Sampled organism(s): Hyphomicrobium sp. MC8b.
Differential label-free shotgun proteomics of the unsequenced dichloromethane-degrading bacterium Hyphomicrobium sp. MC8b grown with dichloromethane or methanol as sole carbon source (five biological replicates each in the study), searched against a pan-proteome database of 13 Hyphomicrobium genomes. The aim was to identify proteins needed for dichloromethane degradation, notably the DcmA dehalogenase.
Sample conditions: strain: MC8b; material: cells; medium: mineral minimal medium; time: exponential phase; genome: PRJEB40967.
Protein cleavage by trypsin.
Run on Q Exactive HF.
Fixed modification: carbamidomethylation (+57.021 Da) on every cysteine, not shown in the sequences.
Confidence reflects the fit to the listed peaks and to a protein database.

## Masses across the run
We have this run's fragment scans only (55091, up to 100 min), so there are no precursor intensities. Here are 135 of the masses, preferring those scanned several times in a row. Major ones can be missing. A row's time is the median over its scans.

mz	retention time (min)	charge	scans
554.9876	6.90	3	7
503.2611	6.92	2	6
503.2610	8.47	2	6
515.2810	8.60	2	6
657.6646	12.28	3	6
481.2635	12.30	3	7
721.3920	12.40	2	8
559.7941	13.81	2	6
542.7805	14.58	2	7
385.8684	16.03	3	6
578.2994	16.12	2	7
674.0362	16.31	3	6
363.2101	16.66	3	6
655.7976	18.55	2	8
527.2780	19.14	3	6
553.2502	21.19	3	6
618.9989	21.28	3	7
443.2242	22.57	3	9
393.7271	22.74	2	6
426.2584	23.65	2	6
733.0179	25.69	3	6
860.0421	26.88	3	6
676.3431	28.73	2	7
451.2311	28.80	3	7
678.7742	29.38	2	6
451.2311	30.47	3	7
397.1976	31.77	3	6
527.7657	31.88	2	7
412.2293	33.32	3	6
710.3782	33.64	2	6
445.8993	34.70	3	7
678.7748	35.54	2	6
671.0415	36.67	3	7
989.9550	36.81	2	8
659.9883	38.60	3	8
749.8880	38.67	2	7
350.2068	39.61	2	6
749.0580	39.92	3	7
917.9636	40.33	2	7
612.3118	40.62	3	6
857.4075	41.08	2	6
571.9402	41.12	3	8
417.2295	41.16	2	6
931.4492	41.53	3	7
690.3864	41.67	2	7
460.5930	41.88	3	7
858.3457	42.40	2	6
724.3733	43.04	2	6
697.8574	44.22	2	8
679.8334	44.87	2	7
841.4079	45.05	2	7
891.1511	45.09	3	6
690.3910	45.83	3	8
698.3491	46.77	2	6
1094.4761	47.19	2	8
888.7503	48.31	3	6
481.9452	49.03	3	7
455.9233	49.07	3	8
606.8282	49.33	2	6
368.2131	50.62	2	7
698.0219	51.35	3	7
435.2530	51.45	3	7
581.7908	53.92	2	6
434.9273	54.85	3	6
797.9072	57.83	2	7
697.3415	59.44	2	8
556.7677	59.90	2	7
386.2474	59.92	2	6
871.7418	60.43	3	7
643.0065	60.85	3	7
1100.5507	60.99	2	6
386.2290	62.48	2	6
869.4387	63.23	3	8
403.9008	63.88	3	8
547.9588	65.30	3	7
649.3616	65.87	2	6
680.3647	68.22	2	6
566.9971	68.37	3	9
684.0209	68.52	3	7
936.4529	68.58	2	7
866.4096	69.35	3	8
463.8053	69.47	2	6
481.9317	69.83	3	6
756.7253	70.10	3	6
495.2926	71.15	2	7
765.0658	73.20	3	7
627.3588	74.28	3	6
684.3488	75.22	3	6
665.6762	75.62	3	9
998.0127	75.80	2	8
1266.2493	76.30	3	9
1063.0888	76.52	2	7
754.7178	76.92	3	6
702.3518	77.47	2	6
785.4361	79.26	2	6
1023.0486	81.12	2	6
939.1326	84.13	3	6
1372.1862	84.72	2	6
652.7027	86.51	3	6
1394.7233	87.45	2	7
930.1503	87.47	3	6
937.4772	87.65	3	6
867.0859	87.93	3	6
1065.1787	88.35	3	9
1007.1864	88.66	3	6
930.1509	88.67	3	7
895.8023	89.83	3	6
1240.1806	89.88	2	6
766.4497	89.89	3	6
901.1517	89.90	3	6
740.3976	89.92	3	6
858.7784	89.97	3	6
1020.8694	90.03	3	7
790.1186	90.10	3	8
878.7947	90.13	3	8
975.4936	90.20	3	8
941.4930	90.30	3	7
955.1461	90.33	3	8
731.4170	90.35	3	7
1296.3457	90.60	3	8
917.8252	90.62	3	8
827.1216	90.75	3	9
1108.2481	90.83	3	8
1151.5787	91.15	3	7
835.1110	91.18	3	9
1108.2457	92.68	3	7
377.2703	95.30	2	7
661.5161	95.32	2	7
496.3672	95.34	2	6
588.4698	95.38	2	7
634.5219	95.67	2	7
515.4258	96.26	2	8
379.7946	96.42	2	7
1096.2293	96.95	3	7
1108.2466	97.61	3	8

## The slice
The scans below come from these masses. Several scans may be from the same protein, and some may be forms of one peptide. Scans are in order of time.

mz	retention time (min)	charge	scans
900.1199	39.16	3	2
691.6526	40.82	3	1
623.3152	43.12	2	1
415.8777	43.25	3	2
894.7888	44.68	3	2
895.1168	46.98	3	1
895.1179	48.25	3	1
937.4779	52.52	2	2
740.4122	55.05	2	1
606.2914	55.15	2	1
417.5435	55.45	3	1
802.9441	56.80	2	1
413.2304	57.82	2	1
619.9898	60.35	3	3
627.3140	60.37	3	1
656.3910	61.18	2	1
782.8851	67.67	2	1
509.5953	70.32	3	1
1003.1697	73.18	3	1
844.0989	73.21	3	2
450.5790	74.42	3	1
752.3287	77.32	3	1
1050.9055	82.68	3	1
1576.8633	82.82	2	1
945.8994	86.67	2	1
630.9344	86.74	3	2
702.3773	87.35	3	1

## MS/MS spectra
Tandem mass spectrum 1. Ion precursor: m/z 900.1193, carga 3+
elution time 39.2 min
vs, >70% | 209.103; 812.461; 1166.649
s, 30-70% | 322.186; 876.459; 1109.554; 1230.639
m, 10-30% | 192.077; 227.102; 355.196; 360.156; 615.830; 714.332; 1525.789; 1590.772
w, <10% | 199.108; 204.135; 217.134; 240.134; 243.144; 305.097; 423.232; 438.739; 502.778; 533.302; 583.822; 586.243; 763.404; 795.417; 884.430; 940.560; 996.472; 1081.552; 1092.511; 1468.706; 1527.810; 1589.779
Fragment annotation: 199.108 -> internal PE-CO, 209.103 -> b2, 227.102 -> internal PE, 243.144 -> internal NK, 322.186 -> b3, 355.196 -> internal PEK, 360.156 -> internal PFD, 423.232 -> b4, 438.739 -> y8^2, 502.778 -> y9^2, 533.302 -> y5, 615.830 -> y11^2, 763.404 -> y14-CH4SO^2, 795.417 -> y14^2, 812.461 -> y8-CH4SO, 876.459 -> y8, 940.560 -> y9-CH4SO, 996.472 -> b9, 1081.552 -> a10, 1092.511 -> b10-NH3, 1109.554 -> b10, 1166.649 -> y11-CH4SO, 1230.639 -> y11, 1468.706 -> b13, 1589.779 -> y14, 1590.772 -> y14+i
Proposed sequence: AHITCNKNGIPFDPEKPM[Oxidation]VTSGIR
Confidence: 0.90
Source protein: Serine hydroxymethyltransferase (glyA, N0BCL8, Hyphomicrobium denitrificans)

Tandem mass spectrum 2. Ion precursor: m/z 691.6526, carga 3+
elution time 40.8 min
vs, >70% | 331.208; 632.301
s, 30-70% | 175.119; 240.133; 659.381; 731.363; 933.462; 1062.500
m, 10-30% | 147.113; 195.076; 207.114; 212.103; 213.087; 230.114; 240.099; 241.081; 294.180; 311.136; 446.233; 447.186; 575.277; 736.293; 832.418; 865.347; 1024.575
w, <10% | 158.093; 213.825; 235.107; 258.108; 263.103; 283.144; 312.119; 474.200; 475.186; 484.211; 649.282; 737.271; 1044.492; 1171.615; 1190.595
Fragment annotation: 158.093 -> y1-NH3, 175.119 -> y1, 207.114 -> internal AY-CO, 230.114 -> a2, 235.107 -> internal AY, 240.099 -> b2-H2O, 241.081 -> b2-NH3, 258.108 -> b2, 263.103 -> internal FD, 311.136 -> b3-H2O, 312.119 -> b3-NH3, 331.208 -> y3, 446.233 -> y4, 474.200 -> b4-H2O, 475.186 -> b4-NH3, 575.277 -> y5, 632.301 -> y6, 731.363 -> y7, 736.293 -> b6-H2O, 737.271 -> b6-NH3, 832.418 -> y8, 865.347 -> b7-H2O, 933.462 -> y9, 1044.492 -> y10-H2O, 1062.500 -> y10, 1190.595 -> y11
Proposed sequence: QEAYFDEKETTVGEDGVR
Confidence: 0.99
Source protein: Methionine--tRNA ligase (metG, A0A1I7NWB5, Hyphomicrobium facile)

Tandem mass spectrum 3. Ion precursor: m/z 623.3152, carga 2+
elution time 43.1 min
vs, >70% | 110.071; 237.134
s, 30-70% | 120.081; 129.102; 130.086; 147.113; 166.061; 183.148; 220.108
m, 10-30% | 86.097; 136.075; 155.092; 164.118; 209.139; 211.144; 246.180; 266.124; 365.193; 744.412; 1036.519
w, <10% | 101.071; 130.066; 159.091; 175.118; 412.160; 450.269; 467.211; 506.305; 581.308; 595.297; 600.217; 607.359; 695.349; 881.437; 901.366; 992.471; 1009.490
Fragment annotation: 101.071 -> imm(Q), 110.071 -> imm(H), 120.081 -> imm(F), 129.102 -> y1-H2O, 130.086 -> y1-NH3, 147.113 -> y1, 159.091 -> imm(W), 209.139 -> a2, 237.134 -> b2, 246.180 -> y2, 266.124 -> internal HQ, 365.193 -> b3, 450.269 -> y4, 581.308 -> y5, 695.349 -> y6, 881.437 -> y7, 992.471 -> y8-NH3, 1009.490 -> y8
Proposed sequence: VHQWNMGFVK
Confidence: 0.99
Source protein: Phospho-2-dehydro-3-deoxyheptonate aldolase (SAMN04488557_4138, A0A1I7NWV3, Hyphomicrobium facile)
Probable second peptide in the scan: PLYEHTFLAR, 2+, precursor 623.83. Ions: 175.118 -> y1, 211.144 -> b2, 506.305 -> y4, 607.359 -> y5, 744.412 -> y6, 1036.519 -> y8

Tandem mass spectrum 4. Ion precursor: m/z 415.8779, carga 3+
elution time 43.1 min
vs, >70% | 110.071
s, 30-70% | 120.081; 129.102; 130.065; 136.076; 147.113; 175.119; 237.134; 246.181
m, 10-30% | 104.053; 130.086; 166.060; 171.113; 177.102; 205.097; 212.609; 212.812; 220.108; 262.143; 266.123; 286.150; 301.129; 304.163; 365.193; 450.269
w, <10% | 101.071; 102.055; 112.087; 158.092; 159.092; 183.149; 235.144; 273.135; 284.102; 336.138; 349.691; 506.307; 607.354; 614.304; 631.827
The same neutral mass as scan 3, in a different charge state and at about the same time. Recurring here: that scan's b2, b3, y1, y2 and y4.
Fragment annotation: 101.071 -> imm(Q), 104.053 -> imm(M), 110.071 -> imm(H), 120.081 -> imm(F), 129.102 -> y1-H2O, 130.086 -> y1-NH3, 147.113 -> y1, 159.092 -> imm(W), 177.102 -> internal GF-CO, 205.097 -> internal GF, 237.134 -> b2, 246.181 -> y2, 266.123 -> internal HQ, 273.135 -> internal WN-CO, 301.129 -> internal WN, 304.163 -> internal GFV, 336.138 -> internal MGF, 365.193 -> b3, 450.269 -> y4
Proposed sequence: VHQWNMGFVK
Confidence: 0.99
Source protein: Phospho-2-dehydro-3-deoxyheptonate aldolase (SAMN04488557_4138, A0A1I7NWV3, Hyphomicrobium facile)

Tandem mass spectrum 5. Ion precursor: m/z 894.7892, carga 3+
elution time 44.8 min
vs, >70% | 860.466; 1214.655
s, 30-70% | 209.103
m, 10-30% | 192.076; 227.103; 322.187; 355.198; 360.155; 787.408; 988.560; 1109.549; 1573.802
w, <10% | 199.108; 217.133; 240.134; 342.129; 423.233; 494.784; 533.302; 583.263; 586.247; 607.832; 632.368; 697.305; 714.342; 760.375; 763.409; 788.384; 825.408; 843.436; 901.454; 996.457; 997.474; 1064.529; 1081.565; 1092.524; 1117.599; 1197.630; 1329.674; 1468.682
Compared with scan 1, the neutral mass is about 15.99 Da lighter. The peaks in common include that scan's b2, b3, b4, b9, b10, b13 and y5. Shifted by that mass, divided by the ion's charge: that scan's y8 to 860.466, y9^2 to 494.784, y11 to 1214.655, y11^2 to 607.832, y14 to 1573.802.
Fragment annotation: 199.108 -> internal PE-CO, 209.103 -> b2, 227.103 -> internal PE, 322.187 -> b3, 342.129 -> internal DPE, 355.198 -> internal PEK, 360.155 -> internal PFD, 423.233 -> b4, 494.784 -> y9^2, 533.302 -> y5, 583.263 -> b5, 586.247 -> internal PFDPE, 607.832 -> y11^2, 632.368 -> y6, 697.305 -> b6, 714.342 -> internal PFDPEK, 763.409 -> y7, 787.408 -> y14^2, 825.408 -> b7, 843.436 -> y8-NH3, 860.466 -> y8, 988.560 -> y9, 996.457 -> b9, 1092.524 -> b10-NH3, 1109.549 -> b10, 1117.599 -> y10, 1197.630 -> y11-NH3, 1214.655 -> y11, 1329.674 -> y12, 1468.682 -> b13, 1573.802 -> y14
Proposed sequence: AHITCNKNGIPFDPEKPMVTSGIR
Confidence: 0.99
Source protein: Serine hydroxymethyltransferase (glyA, N0BCL8, Hyphomicrobium denitrificans)

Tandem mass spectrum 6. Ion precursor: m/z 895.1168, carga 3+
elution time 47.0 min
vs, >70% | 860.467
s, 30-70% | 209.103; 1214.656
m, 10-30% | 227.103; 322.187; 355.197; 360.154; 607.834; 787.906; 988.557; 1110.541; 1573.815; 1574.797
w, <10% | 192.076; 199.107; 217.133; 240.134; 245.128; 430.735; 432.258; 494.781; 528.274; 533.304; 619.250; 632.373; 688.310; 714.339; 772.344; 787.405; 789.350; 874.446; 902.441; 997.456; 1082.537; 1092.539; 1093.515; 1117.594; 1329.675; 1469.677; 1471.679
Relative to scan 5, the neutral mass is about 0.98 Da heavier. Shared peaks include that scan's y9, y9^2, y10, y11, y11^2, y12, y14 and y14^2. Moved by the same mass: scan 5's b9 to 997.456, b10 to 1110.541, b13 to 1469.677.
Fragment annotation: 199.107 -> internal PE-CO, 209.103 -> b2, 217.133 -> internal PF-CO, 227.103 -> internal PE, 245.128 -> internal PF, 322.187 -> b3, 355.197 -> internal PEK, 360.154 -> internal PFD, 430.735 -> y8^2, 432.258 -> y4, 494.781 -> y9^2, 533.304 -> y5, 607.834 -> y11^2, 632.373 -> y6, 787.405 -> y14^2, 787.906 -> y14^2+i, 860.467 -> y8, 988.557 -> y9, 997.456 -> b9, 1082.537 -> a10, 1092.539 -> b10-H2O, 1093.515 -> b10-NH3, 1110.541 -> b10, 1117.594 -> y10, 1214.656 -> y11, 1329.675 -> y12, 1469.677 -> b13, 1573.815 -> y14
Proposed sequence: AHITCNKN[Deamidated]GIPFDPEKPMVTSGIR
Confidence: 0.80
Alternatives: AHITCN[Deamidated]KNGIPFDPEKPMVTSGIR (prob. 0.15)
These differ only in where the modification sits.
Source protein: Serine hydroxymethyltransferase (glyA, N0BCL8, Hyphomicrobium denitrificans)

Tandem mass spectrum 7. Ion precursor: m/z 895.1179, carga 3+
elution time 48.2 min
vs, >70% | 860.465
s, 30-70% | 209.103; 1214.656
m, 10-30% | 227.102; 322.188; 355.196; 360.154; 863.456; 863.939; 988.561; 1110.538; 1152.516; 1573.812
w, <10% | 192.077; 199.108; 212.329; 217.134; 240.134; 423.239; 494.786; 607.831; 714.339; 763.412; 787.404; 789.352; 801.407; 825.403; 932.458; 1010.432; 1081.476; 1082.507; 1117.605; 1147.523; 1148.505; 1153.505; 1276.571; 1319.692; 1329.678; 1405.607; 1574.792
Against scan 5, the neutral mass is about 0.99 Da heavier. Recurring here: that scan's y9, y9^2, y10, y11, y11^2, y12, y14 and y14^2. Moved by the same mass: that scan's b10 to 1110.538.
Fragment annotation: 199.108 -> internal PE-CO, 209.103 -> b2, 227.102 -> internal PE, 322.188 -> b3, 355.196 -> internal PEK, 360.154 -> internal PFD, 423.239 -> b4, 494.786 -> y9^2, 607.831 -> y11^2, 763.412 -> y7, 787.404 -> y14^2, 825.403 -> b7, 860.465 -> y8, 863.456 -> y16-H2O^2, 863.939 -> y16-NH3^2, 988.561 -> y9, 1110.538 -> b10, 1117.605 -> y10, 1214.656 -> y11, 1329.678 -> y12, 1573.812 -> y14
Proposed sequence: AHITCNKN[Deamidated]GIPFDPEKPMVTSGIR
Confidence: 0.85
Alternatives: something unlisted (prob. 0.15)
Source protein: Serine hydroxymethyltransferase (glyA, N0BCL8, Hyphomicrobium denitrificans)

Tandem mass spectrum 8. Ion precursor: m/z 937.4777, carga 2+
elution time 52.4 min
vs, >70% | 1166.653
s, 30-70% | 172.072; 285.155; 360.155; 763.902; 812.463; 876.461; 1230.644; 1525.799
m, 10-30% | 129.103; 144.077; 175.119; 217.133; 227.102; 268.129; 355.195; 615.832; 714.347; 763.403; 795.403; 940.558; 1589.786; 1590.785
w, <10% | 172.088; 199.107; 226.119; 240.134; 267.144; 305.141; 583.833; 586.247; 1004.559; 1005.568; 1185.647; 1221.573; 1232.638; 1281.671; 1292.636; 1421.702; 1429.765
Against scan 1, this peptide measures about 824.40 Da lighter. The peaks in common include that scan's y8, y11, y11^2, y14 and y14^2. Shifted by that mass: scan 1's b9 to 172.072 (b2 here), b10 to 285.155 (b3 here).
Fragment annotation: 144.077 -> a2, 172.072 -> b2, 175.119 -> y1, 267.144 -> b3-H2O, 268.129 -> b3-NH3, 285.155 -> b3, 355.195 -> internal PEK, 360.155 -> internal PFD, 583.833 -> y11-CH4SO^2, 586.247 -> internal PFDPE, 615.832 -> y11^2, 714.347 -> internal PFDPEK, 763.403 -> y14-CH4SO^2, 763.902 -> y14-CH4SO^2+i, 795.403 -> y14^2, 812.463 -> y8-CH4SO, 876.461 -> y8, 940.558 -> y9-CH4SO, 1004.559 -> y9, 1005.568 -> y9+i, 1166.653 -> y11-CH4SO, 1230.644 -> y11, 1281.671 -> y12-CH4SO, 1525.799 -> y14-CH4SO, 1589.786 -> y14, 1590.785 -> y14+i
Proposed sequence: NGIPFDPEKPM[Oxidation]VTSGIR
Confidence: 0.90
Source protein: Serine hydroxymethyltransferase (glyA, N0BCL8, Hyphomicrobium denitrificans)

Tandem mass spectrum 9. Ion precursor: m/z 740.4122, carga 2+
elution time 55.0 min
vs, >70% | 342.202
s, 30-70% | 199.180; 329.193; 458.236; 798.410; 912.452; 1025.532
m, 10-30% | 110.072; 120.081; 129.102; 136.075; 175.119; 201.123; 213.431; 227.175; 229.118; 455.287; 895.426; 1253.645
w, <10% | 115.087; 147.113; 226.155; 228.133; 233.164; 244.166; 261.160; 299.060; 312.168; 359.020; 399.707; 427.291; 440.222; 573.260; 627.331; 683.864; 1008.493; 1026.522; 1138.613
Fragment annotation: 175.119 -> y1, 199.180 -> a2, 201.123 -> internal ID-CO, 226.155 -> internal PK, 227.175 -> b2, 228.133 -> internal LN, 229.118 -> internal ID, 312.168 -> y3-NH3, 329.193 -> y3, 342.202 -> b3, 399.707 -> y7^2, 427.291 -> a4, 440.222 -> y4-H2O, 455.287 -> b4, 458.236 -> y4, 573.260 -> y5, 627.331 -> y11^2, 683.864 -> y12^2, 798.410 -> y7, 895.426 -> y8-NH3, 912.452 -> y8, 1025.532 -> y9, 1138.613 -> y10, 1253.645 -> y11
Proposed sequence: LIDLLNPKDEPGR
Confidence: 0.50
Alternatives: LIDILNPKDEPGR (prob. 0.50)
These differ only by I and L, which have the same mass.
Source protein: Phospho-2-dehydro-3-deoxyheptonate aldolase (SAMN04488557_4138, A0A1I7NWV3, Hyphomicrobium facile)

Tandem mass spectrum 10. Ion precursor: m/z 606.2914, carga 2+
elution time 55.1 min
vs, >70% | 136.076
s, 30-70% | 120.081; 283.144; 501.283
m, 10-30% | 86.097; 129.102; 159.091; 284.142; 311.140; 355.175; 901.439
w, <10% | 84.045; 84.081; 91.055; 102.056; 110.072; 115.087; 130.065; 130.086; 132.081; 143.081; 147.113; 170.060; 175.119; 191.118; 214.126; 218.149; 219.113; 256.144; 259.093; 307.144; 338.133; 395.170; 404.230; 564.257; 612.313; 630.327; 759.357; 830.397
Fragment annotation: 84.045 -> imm(E-H2O), 84.081 -> imm(K-NH3), 102.056 -> imm(E), 115.087 -> internal AA-CO, 120.081 -> imm(F), 129.102 -> y1-H2O, 130.086 -> y1-NH3, 136.076 -> imm(Y), 143.081 -> internal AA, 147.113 -> y1, 159.091 -> imm(W), 191.118 -> internal FA-CO, 218.149 -> y2, 219.113 -> internal FA, 256.144 -> internal PW-CO, 259.093 -> internal EE, 283.144 -> a2, 284.142 -> internal PW, 311.140 -> b2, 355.175 -> internal PWA, 404.230 -> y3, 501.283 -> y4, 612.313 -> y5-H2O, 630.327 -> y5, 759.357 -> y6, 830.397 -> y7, 901.439 -> y8
Proposed sequence: YFAAEEPWAK
Confidence: 0.99
Source protein: Methionine--tRNA ligase (metG, A0A1I7NWB5, Hyphomicrobium facile)

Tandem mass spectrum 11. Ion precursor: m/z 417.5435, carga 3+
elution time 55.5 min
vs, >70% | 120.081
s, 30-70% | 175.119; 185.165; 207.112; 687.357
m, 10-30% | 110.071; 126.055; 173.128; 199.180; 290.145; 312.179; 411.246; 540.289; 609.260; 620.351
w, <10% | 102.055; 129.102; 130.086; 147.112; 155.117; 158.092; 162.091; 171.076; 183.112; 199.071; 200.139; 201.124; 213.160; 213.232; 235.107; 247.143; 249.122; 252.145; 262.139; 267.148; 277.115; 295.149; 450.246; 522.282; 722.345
Fragment annotation: 102.055 -> a1, 110.071 -> imm(H), 120.081 -> imm(F), 158.092 -> y1-NH3, 173.128 -> internal SL-CO, 175.119 -> y1, 183.112 -> internal SL-H2O, 199.071 -> b2-H2O, 201.124 -> internal SL, 207.112 -> internal SF-CO, 235.107 -> internal SF, 295.149 -> y2-NH3, 312.179 -> y2, 411.246 -> y3, 522.282 -> y4-H2O, 540.289 -> y4, 687.357 -> y5
Proposed sequence: ESLSFFEVHR
Confidence: 0.99
Source protein: Phospho-2-dehydro-3-deoxyheptonate aldolase (SAMN04488557_4138, A0A1I7NWV3, Hyphomicrobium facile)

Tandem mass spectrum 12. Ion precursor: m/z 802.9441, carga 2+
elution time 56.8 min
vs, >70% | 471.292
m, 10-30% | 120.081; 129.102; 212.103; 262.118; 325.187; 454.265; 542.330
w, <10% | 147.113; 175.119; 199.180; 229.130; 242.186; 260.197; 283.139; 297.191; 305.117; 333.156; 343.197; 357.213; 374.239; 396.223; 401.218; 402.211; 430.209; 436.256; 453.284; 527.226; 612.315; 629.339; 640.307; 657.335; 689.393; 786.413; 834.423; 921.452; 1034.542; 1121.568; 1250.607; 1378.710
Fragment annotation: 120.081 -> imm(F), 175.119 -> y1, 199.180 -> a2, 834.423 -> y6, 921.452 -> y7, 1034.542 -> y8, 1121.568 -> y9, 1250.607 -> y10, 1378.710 -> y11
Proposed sequence: ILKESLSFFEVHR
Confidence: 0.90
Source protein: Phospho-2-dehydro-3-deoxyheptonate aldolase (SAMN04488557_4138, A0A1I7NWV3, Hyphomicrobium facile)

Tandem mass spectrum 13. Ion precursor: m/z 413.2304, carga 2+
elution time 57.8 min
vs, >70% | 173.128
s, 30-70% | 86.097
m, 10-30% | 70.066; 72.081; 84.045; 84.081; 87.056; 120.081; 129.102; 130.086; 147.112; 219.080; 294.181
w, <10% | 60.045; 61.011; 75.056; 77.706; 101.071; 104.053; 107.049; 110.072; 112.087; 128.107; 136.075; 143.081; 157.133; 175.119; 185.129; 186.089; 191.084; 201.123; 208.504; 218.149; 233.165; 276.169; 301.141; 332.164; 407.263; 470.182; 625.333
Fragment annotation: 60.045 -> a1, 84.081 -> imm(K-NH3), 86.097 -> imm(L/I), 104.053 -> imm(M), 120.081 -> imm(F), 129.102 -> y1-H2O, 130.086 -> y1-NH3, 147.112 -> y1, 173.128 -> a2, 191.084 -> internal SM-CO, 201.123 -> b2, 219.080 -> internal SM, 276.169 -> y2-H2O, 294.181 -> y2, 332.164 -> internal LSM, 407.263 -> y3, 625.333 -> y5
Proposed sequence: SLSMIFK
Confidence: 0.55
Alternatives: something unlisted (prob. 0.45)
Source protein: Methionine--tRNA ligase (metG, A0A1I7NWB5, Hyphomicrobium facile), if the peptide is right

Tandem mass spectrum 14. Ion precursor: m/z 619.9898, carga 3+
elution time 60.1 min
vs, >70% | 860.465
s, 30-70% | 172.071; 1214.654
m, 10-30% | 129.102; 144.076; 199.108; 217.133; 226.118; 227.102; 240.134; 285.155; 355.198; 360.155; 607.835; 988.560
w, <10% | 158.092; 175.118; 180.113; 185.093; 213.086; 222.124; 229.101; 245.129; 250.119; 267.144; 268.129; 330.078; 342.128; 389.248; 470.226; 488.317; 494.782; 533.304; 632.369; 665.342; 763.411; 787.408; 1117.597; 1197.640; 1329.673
Compared with scan 8, this peptide measures about 15.99 Da lighter. Recurring here: scan 8's b2, b3 and y1. Moved by the same mass, divided by the ion's charge: scan 8's y8 to 860.465, y9 to 988.560, y11 to 1214.654, y11^2 to 607.835, y14^2 to 787.408.
Fragment annotation: 144.076 -> a2, 158.092 -> y1-NH3, 172.071 -> b2, 175.118 -> y1, 185.093 -> internal DP-CO, 199.108 -> internal PE-CO, 213.086 -> internal DP, 217.133 -> internal PF-CO, 227.102 -> internal PE, 229.101 -> internal PM, 245.129 -> internal PF, 267.144 -> b3-H2O, 268.129 -> b3-NH3, 285.155 -> b3, 342.128 -> internal DPE, 355.198 -> internal PEK, 360.155 -> internal PFD, 470.226 -> internal DPEK, 494.782 -> y9^2, 533.304 -> y5, 607.835 -> y11^2, 632.369 -> y6, 665.342 -> y12^2, 763.411 -> y7, 787.408 -> y14^2, 860.465 -> y8, 988.560 -> y9, 1117.597 -> y10, 1197.640 -> y11-NH3, 1214.654 -> y11, 1329.673 -> y12
Proposed sequence: NGIPFDPEKPMVTSGIR
Confidence: 0.99
Source protein: Serine hydroxymethyltransferase (glyA, N0BCL8, Hyphomicrobium denitrificans)

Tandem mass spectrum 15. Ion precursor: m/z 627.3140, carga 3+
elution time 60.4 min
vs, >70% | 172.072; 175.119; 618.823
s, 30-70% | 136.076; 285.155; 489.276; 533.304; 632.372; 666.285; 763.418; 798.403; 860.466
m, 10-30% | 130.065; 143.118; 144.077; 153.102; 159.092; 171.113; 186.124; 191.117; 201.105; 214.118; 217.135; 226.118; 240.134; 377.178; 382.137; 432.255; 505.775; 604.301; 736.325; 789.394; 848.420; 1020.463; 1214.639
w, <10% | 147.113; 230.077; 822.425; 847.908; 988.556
Against scan 14, the neutral mass is about 21.97 Da heavier. The peaks in common include that scan's b2, b3, y1, y5, y6, y7, y8 and y9. Moved by the same mass, divided by the ion's charge: scan 14's y14^2 to 798.403.
Fragment annotation: 143.118 -> internal GI-CO, 144.077 -> a2, 171.113 -> internal GI, 172.072 -> b2, 175.119 -> y1, 285.155 -> b3, 382.137 -> internal PFD[Cation:Na], 432.255 -> y4, 533.304 -> y5, 632.372 -> y6, 666.285 -> b6, 736.325 -> internal PFD[Cation:Na]PEK, 763.418 -> y7, 789.394 -> y14-H2O^2, 798.403 -> y14^2, 860.466 -> y8, 988.556 -> y9, 1020.463 -> b9
Proposed sequence: NGIPFDPEKPMVTSGIR with a sodium ion in place of a proton (+21.982 Da) (unlocalised)
Confidence: 0.90
Source protein: Serine hydroxymethyltransferase (glyA, N0BCL8, Hyphomicrobium denitrificans)

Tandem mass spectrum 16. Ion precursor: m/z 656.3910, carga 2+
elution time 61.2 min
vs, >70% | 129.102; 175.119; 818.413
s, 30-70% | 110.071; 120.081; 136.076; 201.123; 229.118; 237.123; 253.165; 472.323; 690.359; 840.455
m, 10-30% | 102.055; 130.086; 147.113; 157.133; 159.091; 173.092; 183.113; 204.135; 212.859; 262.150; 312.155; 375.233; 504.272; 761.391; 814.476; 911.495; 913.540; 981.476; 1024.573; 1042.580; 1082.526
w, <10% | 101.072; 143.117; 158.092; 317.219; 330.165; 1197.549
Fragment annotation: 102.055 -> imm(E), 158.092 -> y1-NH3, 175.119 -> y1, 253.165 -> b2-NH3, 472.323 -> y4, 504.272 -> b9-NH3^2, 814.476 -> y7, 840.455 -> b7, 911.495 -> b8, 913.540 -> y8, 1024.573 -> b9, 1042.580 -> y9
Proposed sequence: LREVNLDAILR
Confidence: 0.99
Source protein: NAD(P)-dependent dehydrogenase, short-chain alcohol dehydrogenase family (SAMN04488557_4139, A0A1I7NWY7, Hyphomicrobium facile)

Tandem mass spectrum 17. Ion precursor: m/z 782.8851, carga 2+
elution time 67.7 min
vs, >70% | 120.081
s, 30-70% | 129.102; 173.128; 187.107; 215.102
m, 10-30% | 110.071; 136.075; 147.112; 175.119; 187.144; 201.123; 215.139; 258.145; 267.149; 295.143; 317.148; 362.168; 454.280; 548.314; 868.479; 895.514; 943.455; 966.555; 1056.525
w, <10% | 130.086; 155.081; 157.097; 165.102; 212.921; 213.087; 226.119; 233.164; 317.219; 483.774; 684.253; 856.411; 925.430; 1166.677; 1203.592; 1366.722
Fragment annotation: 110.071 -> imm(H), 120.081 -> imm(F), 129.102 -> y1-H2O, 130.086 -> y1-NH3, 147.112 -> y1, 173.128 -> internal LS-CO, 187.107 -> a2, 201.123 -> internal LS, 215.102 -> b2, 258.145 -> internal LSG, 267.149 -> internal FF-CO, 295.143 -> internal FF, 317.219 -> y3, 362.168 -> b3, 454.280 -> y4, 856.411 -> y8, 925.430 -> y9-H2O, 943.455 -> y9, 1056.525 -> y10, 1203.592 -> y11
Proposed sequence: DVFFLSGTDEHGLK
Confidence: 0.99
Source protein: Methionine--tRNA ligase (metG, A0A1I7NWB5, Hyphomicrobium facile)

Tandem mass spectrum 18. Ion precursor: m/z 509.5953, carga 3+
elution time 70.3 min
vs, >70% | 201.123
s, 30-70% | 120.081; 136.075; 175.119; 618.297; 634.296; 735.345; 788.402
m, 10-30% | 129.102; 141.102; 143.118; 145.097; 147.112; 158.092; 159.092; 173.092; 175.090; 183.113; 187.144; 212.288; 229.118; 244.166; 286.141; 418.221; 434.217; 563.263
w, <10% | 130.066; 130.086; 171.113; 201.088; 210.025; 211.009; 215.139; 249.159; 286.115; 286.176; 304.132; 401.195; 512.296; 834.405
Fragment annotation: 136.075 -> imm(Y), 158.092 -> y1-NH3, 175.090 -> a2, 175.119 -> y1, 286.176 -> internal ATI, 304.132 -> b3, 434.217 -> y3, 563.263 -> y4, 634.296 -> y5, 735.345 -> y6, 834.405 -> y7
Proposed sequence: MATILYVTAECVR
Confidence: 0.99
Source protein: a variant or close relative of Methionine--tRNA ligase (metG, A0A1I7NWB5, Hyphomicrobium facile)

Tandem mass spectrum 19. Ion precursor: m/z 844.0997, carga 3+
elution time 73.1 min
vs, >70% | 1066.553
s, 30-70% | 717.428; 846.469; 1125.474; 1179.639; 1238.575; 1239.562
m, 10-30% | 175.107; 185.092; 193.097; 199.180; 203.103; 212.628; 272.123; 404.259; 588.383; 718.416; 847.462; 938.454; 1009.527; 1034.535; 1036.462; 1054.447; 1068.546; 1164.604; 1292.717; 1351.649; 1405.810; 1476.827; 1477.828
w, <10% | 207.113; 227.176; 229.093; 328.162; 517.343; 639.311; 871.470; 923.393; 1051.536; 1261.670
Fragment annotation: 175.107 -> a2, 185.092 -> b2-H2O, 199.180 -> internal LL-CO, 203.103 -> b2, 227.176 -> internal LL, 272.123 -> b3-H2O, 404.259 -> y3, 517.343 -> y4, 588.383 -> y5, 717.428 -> y6, 846.469 -> y7, 1009.527 -> y8, 1054.447 -> b9, 1066.553 -> y9, 1125.474 -> b10, 1164.604 -> y20^2, 1179.639 -> y10, 1238.575 -> b11, 1292.717 -> y11, 1351.649 -> b12, 1405.810 -> y12, 1476.827 -> y13, 1477.828 -> y13+i
Proposed sequence: TTSFYTSHEALLLGYEEALTRK
Confidence: 0.99
Source protein: Phospho-2-dehydro-3-deoxyheptonate aldolase (SAMN04488557_4138, A0A1I7NWV3, Hyphomicrobium facile)

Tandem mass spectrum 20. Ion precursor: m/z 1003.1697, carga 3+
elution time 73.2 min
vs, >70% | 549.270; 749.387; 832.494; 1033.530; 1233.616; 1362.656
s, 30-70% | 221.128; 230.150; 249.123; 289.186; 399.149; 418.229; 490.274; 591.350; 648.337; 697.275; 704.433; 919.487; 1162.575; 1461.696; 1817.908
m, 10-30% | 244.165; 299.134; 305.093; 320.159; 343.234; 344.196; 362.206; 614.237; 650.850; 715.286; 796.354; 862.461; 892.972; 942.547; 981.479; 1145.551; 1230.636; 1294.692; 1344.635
Fragment annotation: 221.128 -> internal TF-CO, 230.150 -> b2, 249.123 -> internal TF, 289.186 -> y3, 343.234 -> b3, 344.196 -> internal ITF-H2O, 362.206 -> internal ITF, 399.149 -> internal PDGE, 418.229 -> y4, 549.270 -> y5, 591.350 -> b5, 614.237 -> internal PDGESQ, 648.337 -> y6, 704.433 -> b6, 749.387 -> y7, 832.494 -> b7, 862.461 -> y8, 919.487 -> y9, 1033.530 -> y10, 1145.551 -> y11-NH3, 1162.575 -> y11, 1230.636 -> b11, 1233.616 -> y12, 1344.635 -> y13-H2O, 1362.656 -> y13
Proposed sequence: TKITFIQPDGESQTVEAENGLTVMEAAK
Confidence: 0.99
Source protein: Ferredoxin, 2Fe-2S (SAMN04488557_3732, A0A1I7NV98, Hyphomicrobium facile)

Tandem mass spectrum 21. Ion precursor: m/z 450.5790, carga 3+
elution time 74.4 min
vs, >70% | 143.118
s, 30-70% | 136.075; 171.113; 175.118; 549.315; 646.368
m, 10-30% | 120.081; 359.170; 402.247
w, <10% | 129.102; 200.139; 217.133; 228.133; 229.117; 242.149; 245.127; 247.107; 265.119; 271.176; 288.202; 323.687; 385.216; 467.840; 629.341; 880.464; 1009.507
Fragment annotation: 120.081 -> imm(F), 136.075 -> imm(Y), 143.118 -> a2, 171.113 -> b2, 217.133 -> internal PF-CO, 229.117 -> internal VE, 242.149 -> b3, 245.127 -> internal PF, 271.176 -> y2-NH3, 288.202 -> y2, 323.687 -> y5^2, 359.170 -> internal PFN, 385.216 -> y3-NH3, 402.247 -> y3, 549.315 -> y4, 629.341 -> y5-NH3, 646.368 -> y5, 880.464 -> y7, 1009.507 -> y8
Proposed sequence: GLAVEYAPFNVR[Methyl]
Confidence: 0.40
Alternatives: something unlisted (prob. 0.60)
Source protein: NAD(P)-dependent dehydrogenase, short-chain alcohol dehydrogenase family (SAMN04488557_4139, A0A1I7NWY7, Hyphomicrobium facile), if the peptide is right

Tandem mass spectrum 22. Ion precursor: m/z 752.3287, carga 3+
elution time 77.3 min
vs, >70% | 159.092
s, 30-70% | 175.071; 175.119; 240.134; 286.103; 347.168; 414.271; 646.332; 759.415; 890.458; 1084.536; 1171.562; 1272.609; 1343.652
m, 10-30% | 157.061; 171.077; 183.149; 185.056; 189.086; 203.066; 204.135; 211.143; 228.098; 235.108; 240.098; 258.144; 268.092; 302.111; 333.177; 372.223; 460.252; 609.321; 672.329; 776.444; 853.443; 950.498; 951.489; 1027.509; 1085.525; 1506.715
Fragment annotation: 159.092 -> imm(W), 171.077 -> internal ST-H2O, 175.071 -> a2, 175.119 -> y1, 185.056 -> b2-H2O, 189.086 -> internal ST, 203.066 -> b2, 235.108 -> internal YA, 286.103 -> b3-H2O, 302.111 -> internal DW, 347.168 -> y3, 460.252 -> y4, 646.332 -> y5, 672.329 -> y12^2, 759.415 -> y6, 890.458 -> y7, 1027.509 -> y8, 1084.536 -> y9, 1171.562 -> y10, 1272.609 -> y11, 1343.652 -> y12, 1506.715 -> y13
Proposed sequence: DSTSGDWYATSGHMIWIGDR
Confidence: 0.90
Source protein: Phospho-2-dehydro-3-deoxyheptonate aldolase (SAMN04488557_4138, A0A1I7NWV3, Hyphomicrobium facile)

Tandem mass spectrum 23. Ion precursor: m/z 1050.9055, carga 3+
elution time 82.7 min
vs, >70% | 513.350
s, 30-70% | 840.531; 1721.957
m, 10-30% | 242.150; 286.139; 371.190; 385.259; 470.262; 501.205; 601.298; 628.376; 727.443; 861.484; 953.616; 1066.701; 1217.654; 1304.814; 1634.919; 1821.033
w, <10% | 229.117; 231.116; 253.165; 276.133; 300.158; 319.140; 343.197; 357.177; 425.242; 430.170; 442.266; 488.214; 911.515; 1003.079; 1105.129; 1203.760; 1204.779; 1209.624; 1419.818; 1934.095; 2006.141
Fragment annotation: 229.117 -> internal EV, 231.116 -> internal VM, 242.150 -> b3, 276.133 -> internal GFA, 286.139 -> internal GEV, 300.158 -> internal LGE, 319.140 -> internal NGF, 343.197 -> a4, 371.190 -> b4, 442.266 -> a5, 470.262 -> b5, 513.350 -> y4, 601.298 -> b6, 628.376 -> y5, 727.443 -> y6, 840.531 -> y7, 861.484 -> y16^2, 953.616 -> y8, 1003.079 -> y19^2, 1066.701 -> y9, 1105.129 -> y21^2, 1203.760 -> y10, 1217.654 -> y23-NH3^2, 1304.814 -> y11, 1419.818 -> y12, 1634.919 -> y15, 1721.957 -> y16, 1821.033 -> y17, 1934.095 -> y18
Proposed sequence: ALGEVMVQNGFALVSGGTDTHLILVDLRPK
Confidence: 0.99
Source protein: Serine hydroxymethyltransferase (glyA, N0BCL8, Hyphomicrobium denitrificans)

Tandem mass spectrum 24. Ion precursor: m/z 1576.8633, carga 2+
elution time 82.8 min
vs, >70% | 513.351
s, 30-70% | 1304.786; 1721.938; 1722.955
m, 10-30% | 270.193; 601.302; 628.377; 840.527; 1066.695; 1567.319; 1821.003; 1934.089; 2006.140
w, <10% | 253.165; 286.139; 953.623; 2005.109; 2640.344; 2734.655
Fragment annotation: 270.193 -> internal LR, 286.139 -> internal GEV, 513.351 -> y4, 601.302 -> b6, 628.377 -> y5, 840.527 -> y7, 953.623 -> y8, 1066.695 -> y9, 1304.786 -> y11, 1567.319 -> precursor-NH3^2, 1721.938 -> y16, 1722.955 -> y16+i, 1821.003 -> y17, 1934.089 -> y18, 2005.109 -> y19
Proposed sequence: ALGEVMVQNGFALVSGGTDTHLILVDLRPK as its M+2 isotope
Confidence: 0.80
Alternatives: ALGEVMVQN[Deamidated]GFALVSGGTDTHLILVDLRPK as its M+1 isotope (prob. 0.05)
Either deamidation, or the instrument picked a heavier isotope.
Source protein: Serine hydroxymethyltransferase (glyA, N0BCL8, Hyphomicrobium denitrificans)

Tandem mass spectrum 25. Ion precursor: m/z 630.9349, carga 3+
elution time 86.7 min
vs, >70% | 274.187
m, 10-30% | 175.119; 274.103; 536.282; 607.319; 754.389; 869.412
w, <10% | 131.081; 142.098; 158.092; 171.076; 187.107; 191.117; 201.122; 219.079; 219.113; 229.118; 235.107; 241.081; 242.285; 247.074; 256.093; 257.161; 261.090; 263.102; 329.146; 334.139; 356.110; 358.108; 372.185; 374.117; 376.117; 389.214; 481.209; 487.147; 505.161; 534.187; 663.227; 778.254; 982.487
Fragment annotation: 158.092 -> y1-NH3, 175.119 -> y1, 191.117 -> internal FA-CO, 201.122 -> internal LD-CO, 219.079 -> internal DM-CO, 219.113 -> internal FA, 229.118 -> internal LD, 235.107 -> internal DF-CO, 247.074 -> internal DM, 257.161 -> y2-NH3, 263.102 -> internal DF, 274.187 -> y2, 334.139 -> internal DFA, 356.110 -> internal EED-H2O, 358.108 -> internal EDM-H2O, 372.185 -> y3-NH3, 374.117 -> internal EED, 376.117 -> internal EDM, 389.214 -> y3, 481.209 -> internal DFAF, 505.161 -> internal EEDM, 534.187 -> b5, 536.282 -> y4, 607.319 -> y5, 663.227 -> b6, 754.389 -> y6, 778.254 -> b7, 869.412 -> y7
Proposed sequence: AADM[Oxidation]EEDMLDFAFDVR
Confidence: 0.99
Source protein: Ferredoxin, 2Fe-2S (SAMN04488557_3732, A0A1I7NV98, Hyphomicrobium facile)

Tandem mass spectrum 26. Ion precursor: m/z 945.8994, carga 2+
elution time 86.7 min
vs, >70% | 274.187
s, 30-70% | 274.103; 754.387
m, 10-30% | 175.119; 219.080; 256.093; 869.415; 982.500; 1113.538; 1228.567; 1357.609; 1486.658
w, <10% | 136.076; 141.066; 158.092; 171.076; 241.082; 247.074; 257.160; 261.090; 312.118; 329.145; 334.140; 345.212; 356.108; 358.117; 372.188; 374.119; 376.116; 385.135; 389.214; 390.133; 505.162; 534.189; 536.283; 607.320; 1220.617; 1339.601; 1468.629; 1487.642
Same neutral mass as scan 25, at another charge and at about the same time. Shared peaks include that scan's b5, y1, y2, y3, y4, y5, y6 and y7.
Fragment annotation: 158.092 -> y1-NH3, 175.119 -> y1, 219.080 -> internal DM-CO, 247.074 -> internal DM, 257.160 -> y2-NH3, 274.187 -> y2, 334.140 -> internal DFA, 356.108 -> internal EED-H2O, 372.188 -> y3-NH3, 374.119 -> internal EED, 376.116 -> internal EDM, 389.214 -> y3, 505.162 -> internal EEDM, 534.189 -> b5, 536.283 -> y4, 607.320 -> y5, 754.387 -> y6, 869.415 -> y7, 982.500 -> y8, 1113.538 -> y9, 1228.567 -> y10, 1339.601 -> y11-H2O, 1357.609 -> y11, 1468.629 -> y12-H2O, 1486.658 -> y12
Proposed sequence: AADM[Oxidation]EEDMLDFAFDVR
Confidence: 0.99
Source protein: Ferredoxin, 2Fe-2S (SAMN04488557_3732, A0A1I7NV98, Hyphomicrobium facile)

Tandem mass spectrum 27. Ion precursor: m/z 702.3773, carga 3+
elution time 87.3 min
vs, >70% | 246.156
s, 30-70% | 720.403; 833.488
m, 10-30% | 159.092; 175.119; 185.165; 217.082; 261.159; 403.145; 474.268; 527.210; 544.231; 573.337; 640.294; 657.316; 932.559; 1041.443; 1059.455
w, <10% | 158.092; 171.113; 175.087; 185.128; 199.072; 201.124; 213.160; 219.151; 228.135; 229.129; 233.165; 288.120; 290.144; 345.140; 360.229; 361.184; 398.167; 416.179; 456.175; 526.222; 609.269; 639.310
Fragment annotation: no ion series assigned
Proposed sequence: no reliable match

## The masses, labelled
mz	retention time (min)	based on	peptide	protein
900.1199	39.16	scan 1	AHITCNKNGIPFDPEKPM[Oxidation]VTSGIR	glyA
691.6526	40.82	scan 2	QEAYFDEKETTVGEDGVR	metG
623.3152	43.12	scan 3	VHQWNMGFVK	Phospho-2-dehydro-3-deoxyheptonate aldolase (A0A1I7NWV3)
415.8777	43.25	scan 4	VHQWNMGFVK	Phospho-2-dehydro-3-deoxyheptonate aldolase (A0A1I7NWV3)
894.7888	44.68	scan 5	AHITCNKNGIPFDPEKPMVTSGIR	glyA
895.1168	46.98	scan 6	AHITCNKN[Deamidated]GIPFDPEKPMVTSGIR (site uncertain)	glyA
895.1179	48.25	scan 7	AHITCNKN[Deamidated]GIPFDPEKPMVTSGIR	glyA
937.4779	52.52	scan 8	NGIPFDPEKPM[Oxidation]VTSGIR	glyA
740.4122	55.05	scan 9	LIDLLNPKDEPGR (I or L uncertain)	Phospho-2-dehydro-3-deoxyheptonate aldolase (A0A1I7NWV3)
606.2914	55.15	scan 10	YFAAEEPWAK	metG
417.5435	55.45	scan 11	ESLSFFEVHR	Phospho-2-dehydro-3-deoxyheptonate aldolase (A0A1I7NWV3)
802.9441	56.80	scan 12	ILKESLSFFEVHR	Phospho-2-dehydro-3-deoxyheptonate aldolase (A0A1I7NWV3)
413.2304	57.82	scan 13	SLSMIFK (uncertain)	metG, if the peptide is right
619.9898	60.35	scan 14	NGIPFDPEKPMVTSGIR	glyA
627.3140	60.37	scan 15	NGIPFDPEKPMVTSGIR + a sodium ion in place of a proton (+21.982 Da) (site open)	glyA
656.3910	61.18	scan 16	LREVNLDAILR	NAD(P)-dependent dehydrogenase, short-chain alcohol dehydrogenase family (A0A1I7NWY7)
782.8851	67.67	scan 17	DVFFLSGTDEHGLK	metG
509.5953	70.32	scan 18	MATILYVTAECVR	a variant or close relative of metG
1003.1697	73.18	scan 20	TKITFIQPDGESQTVEAENGLTVMEAAK	Ferredoxin, 2Fe-2S (A0A1I7NV98)
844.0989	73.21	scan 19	TTSFYTSHEALLLGYEEALTRK	Phospho-2-dehydro-3-deoxyheptonate aldolase (A0A1I7NWV3)
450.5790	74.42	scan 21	GLAVEYAPFNVR[Methyl] (only a guess)	NAD(P)-dependent dehydrogenase, short-chain alcohol dehydrogenase family (A0A1I7NWY7), if the peptide is right
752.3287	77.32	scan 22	DSTSGDWYATSGHMIWIGDR	Phospho-2-dehydro-3-deoxyheptonate aldolase (A0A1I7NWV3)
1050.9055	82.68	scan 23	ALGEVMVQNGFALVSGGTDTHLILVDLRPK	glyA
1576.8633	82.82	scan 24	ALGEVMVQNGFALVSGGTDTHLILVDLRPK as its M+2 isotope (uncertain)	glyA
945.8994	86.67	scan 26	AADM[Oxidation]EEDMLDFAFDVR	Ferredoxin, 2Fe-2S (A0A1I7NV98)
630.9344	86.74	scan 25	AADM[Oxidation]EEDMLDFAFDVR	Ferredoxin, 2Fe-2S (A0A1I7NV98)
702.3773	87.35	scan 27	unknown	-

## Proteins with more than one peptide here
- Scans 1, 5, 6, 7, 8, 14, 15, 23 and 24: 3 peptides of Serine hydroxymethyltransferase (glyA, N0BCL8, Hyphomicrobium denitrificans). These scans cover residues 308-337 and 351-374 of its 434 residues.
- Scans 2, 10, 17 and 18: 4 peptides of Methionine--tRNA ligase (metG, A0A1I7NWB5, Hyphomicrobium facile) or of its close relatives. Scan 13 may belong here too.
- Scans 3, 4, 9, 11, 12, 19 and 22: 6 peptides of Phospho-2-dehydro-3-deoxyheptonate aldolase (SAMN04488557_4138, A0A1I7NWV3, Hyphomicrobium facile). These scans cover residues 187-196, 233-274, 309-321 and 377-389 of its 467 residues.
- Scans 20, 25 and 26: 2 peptides of Ferredoxin, 2Fe-2S (SAMN04488557_3732, A0A1I7NV98, Hyphomicrobium facile). These scans cover residues 2-29 and 64-79 of its 106 residues.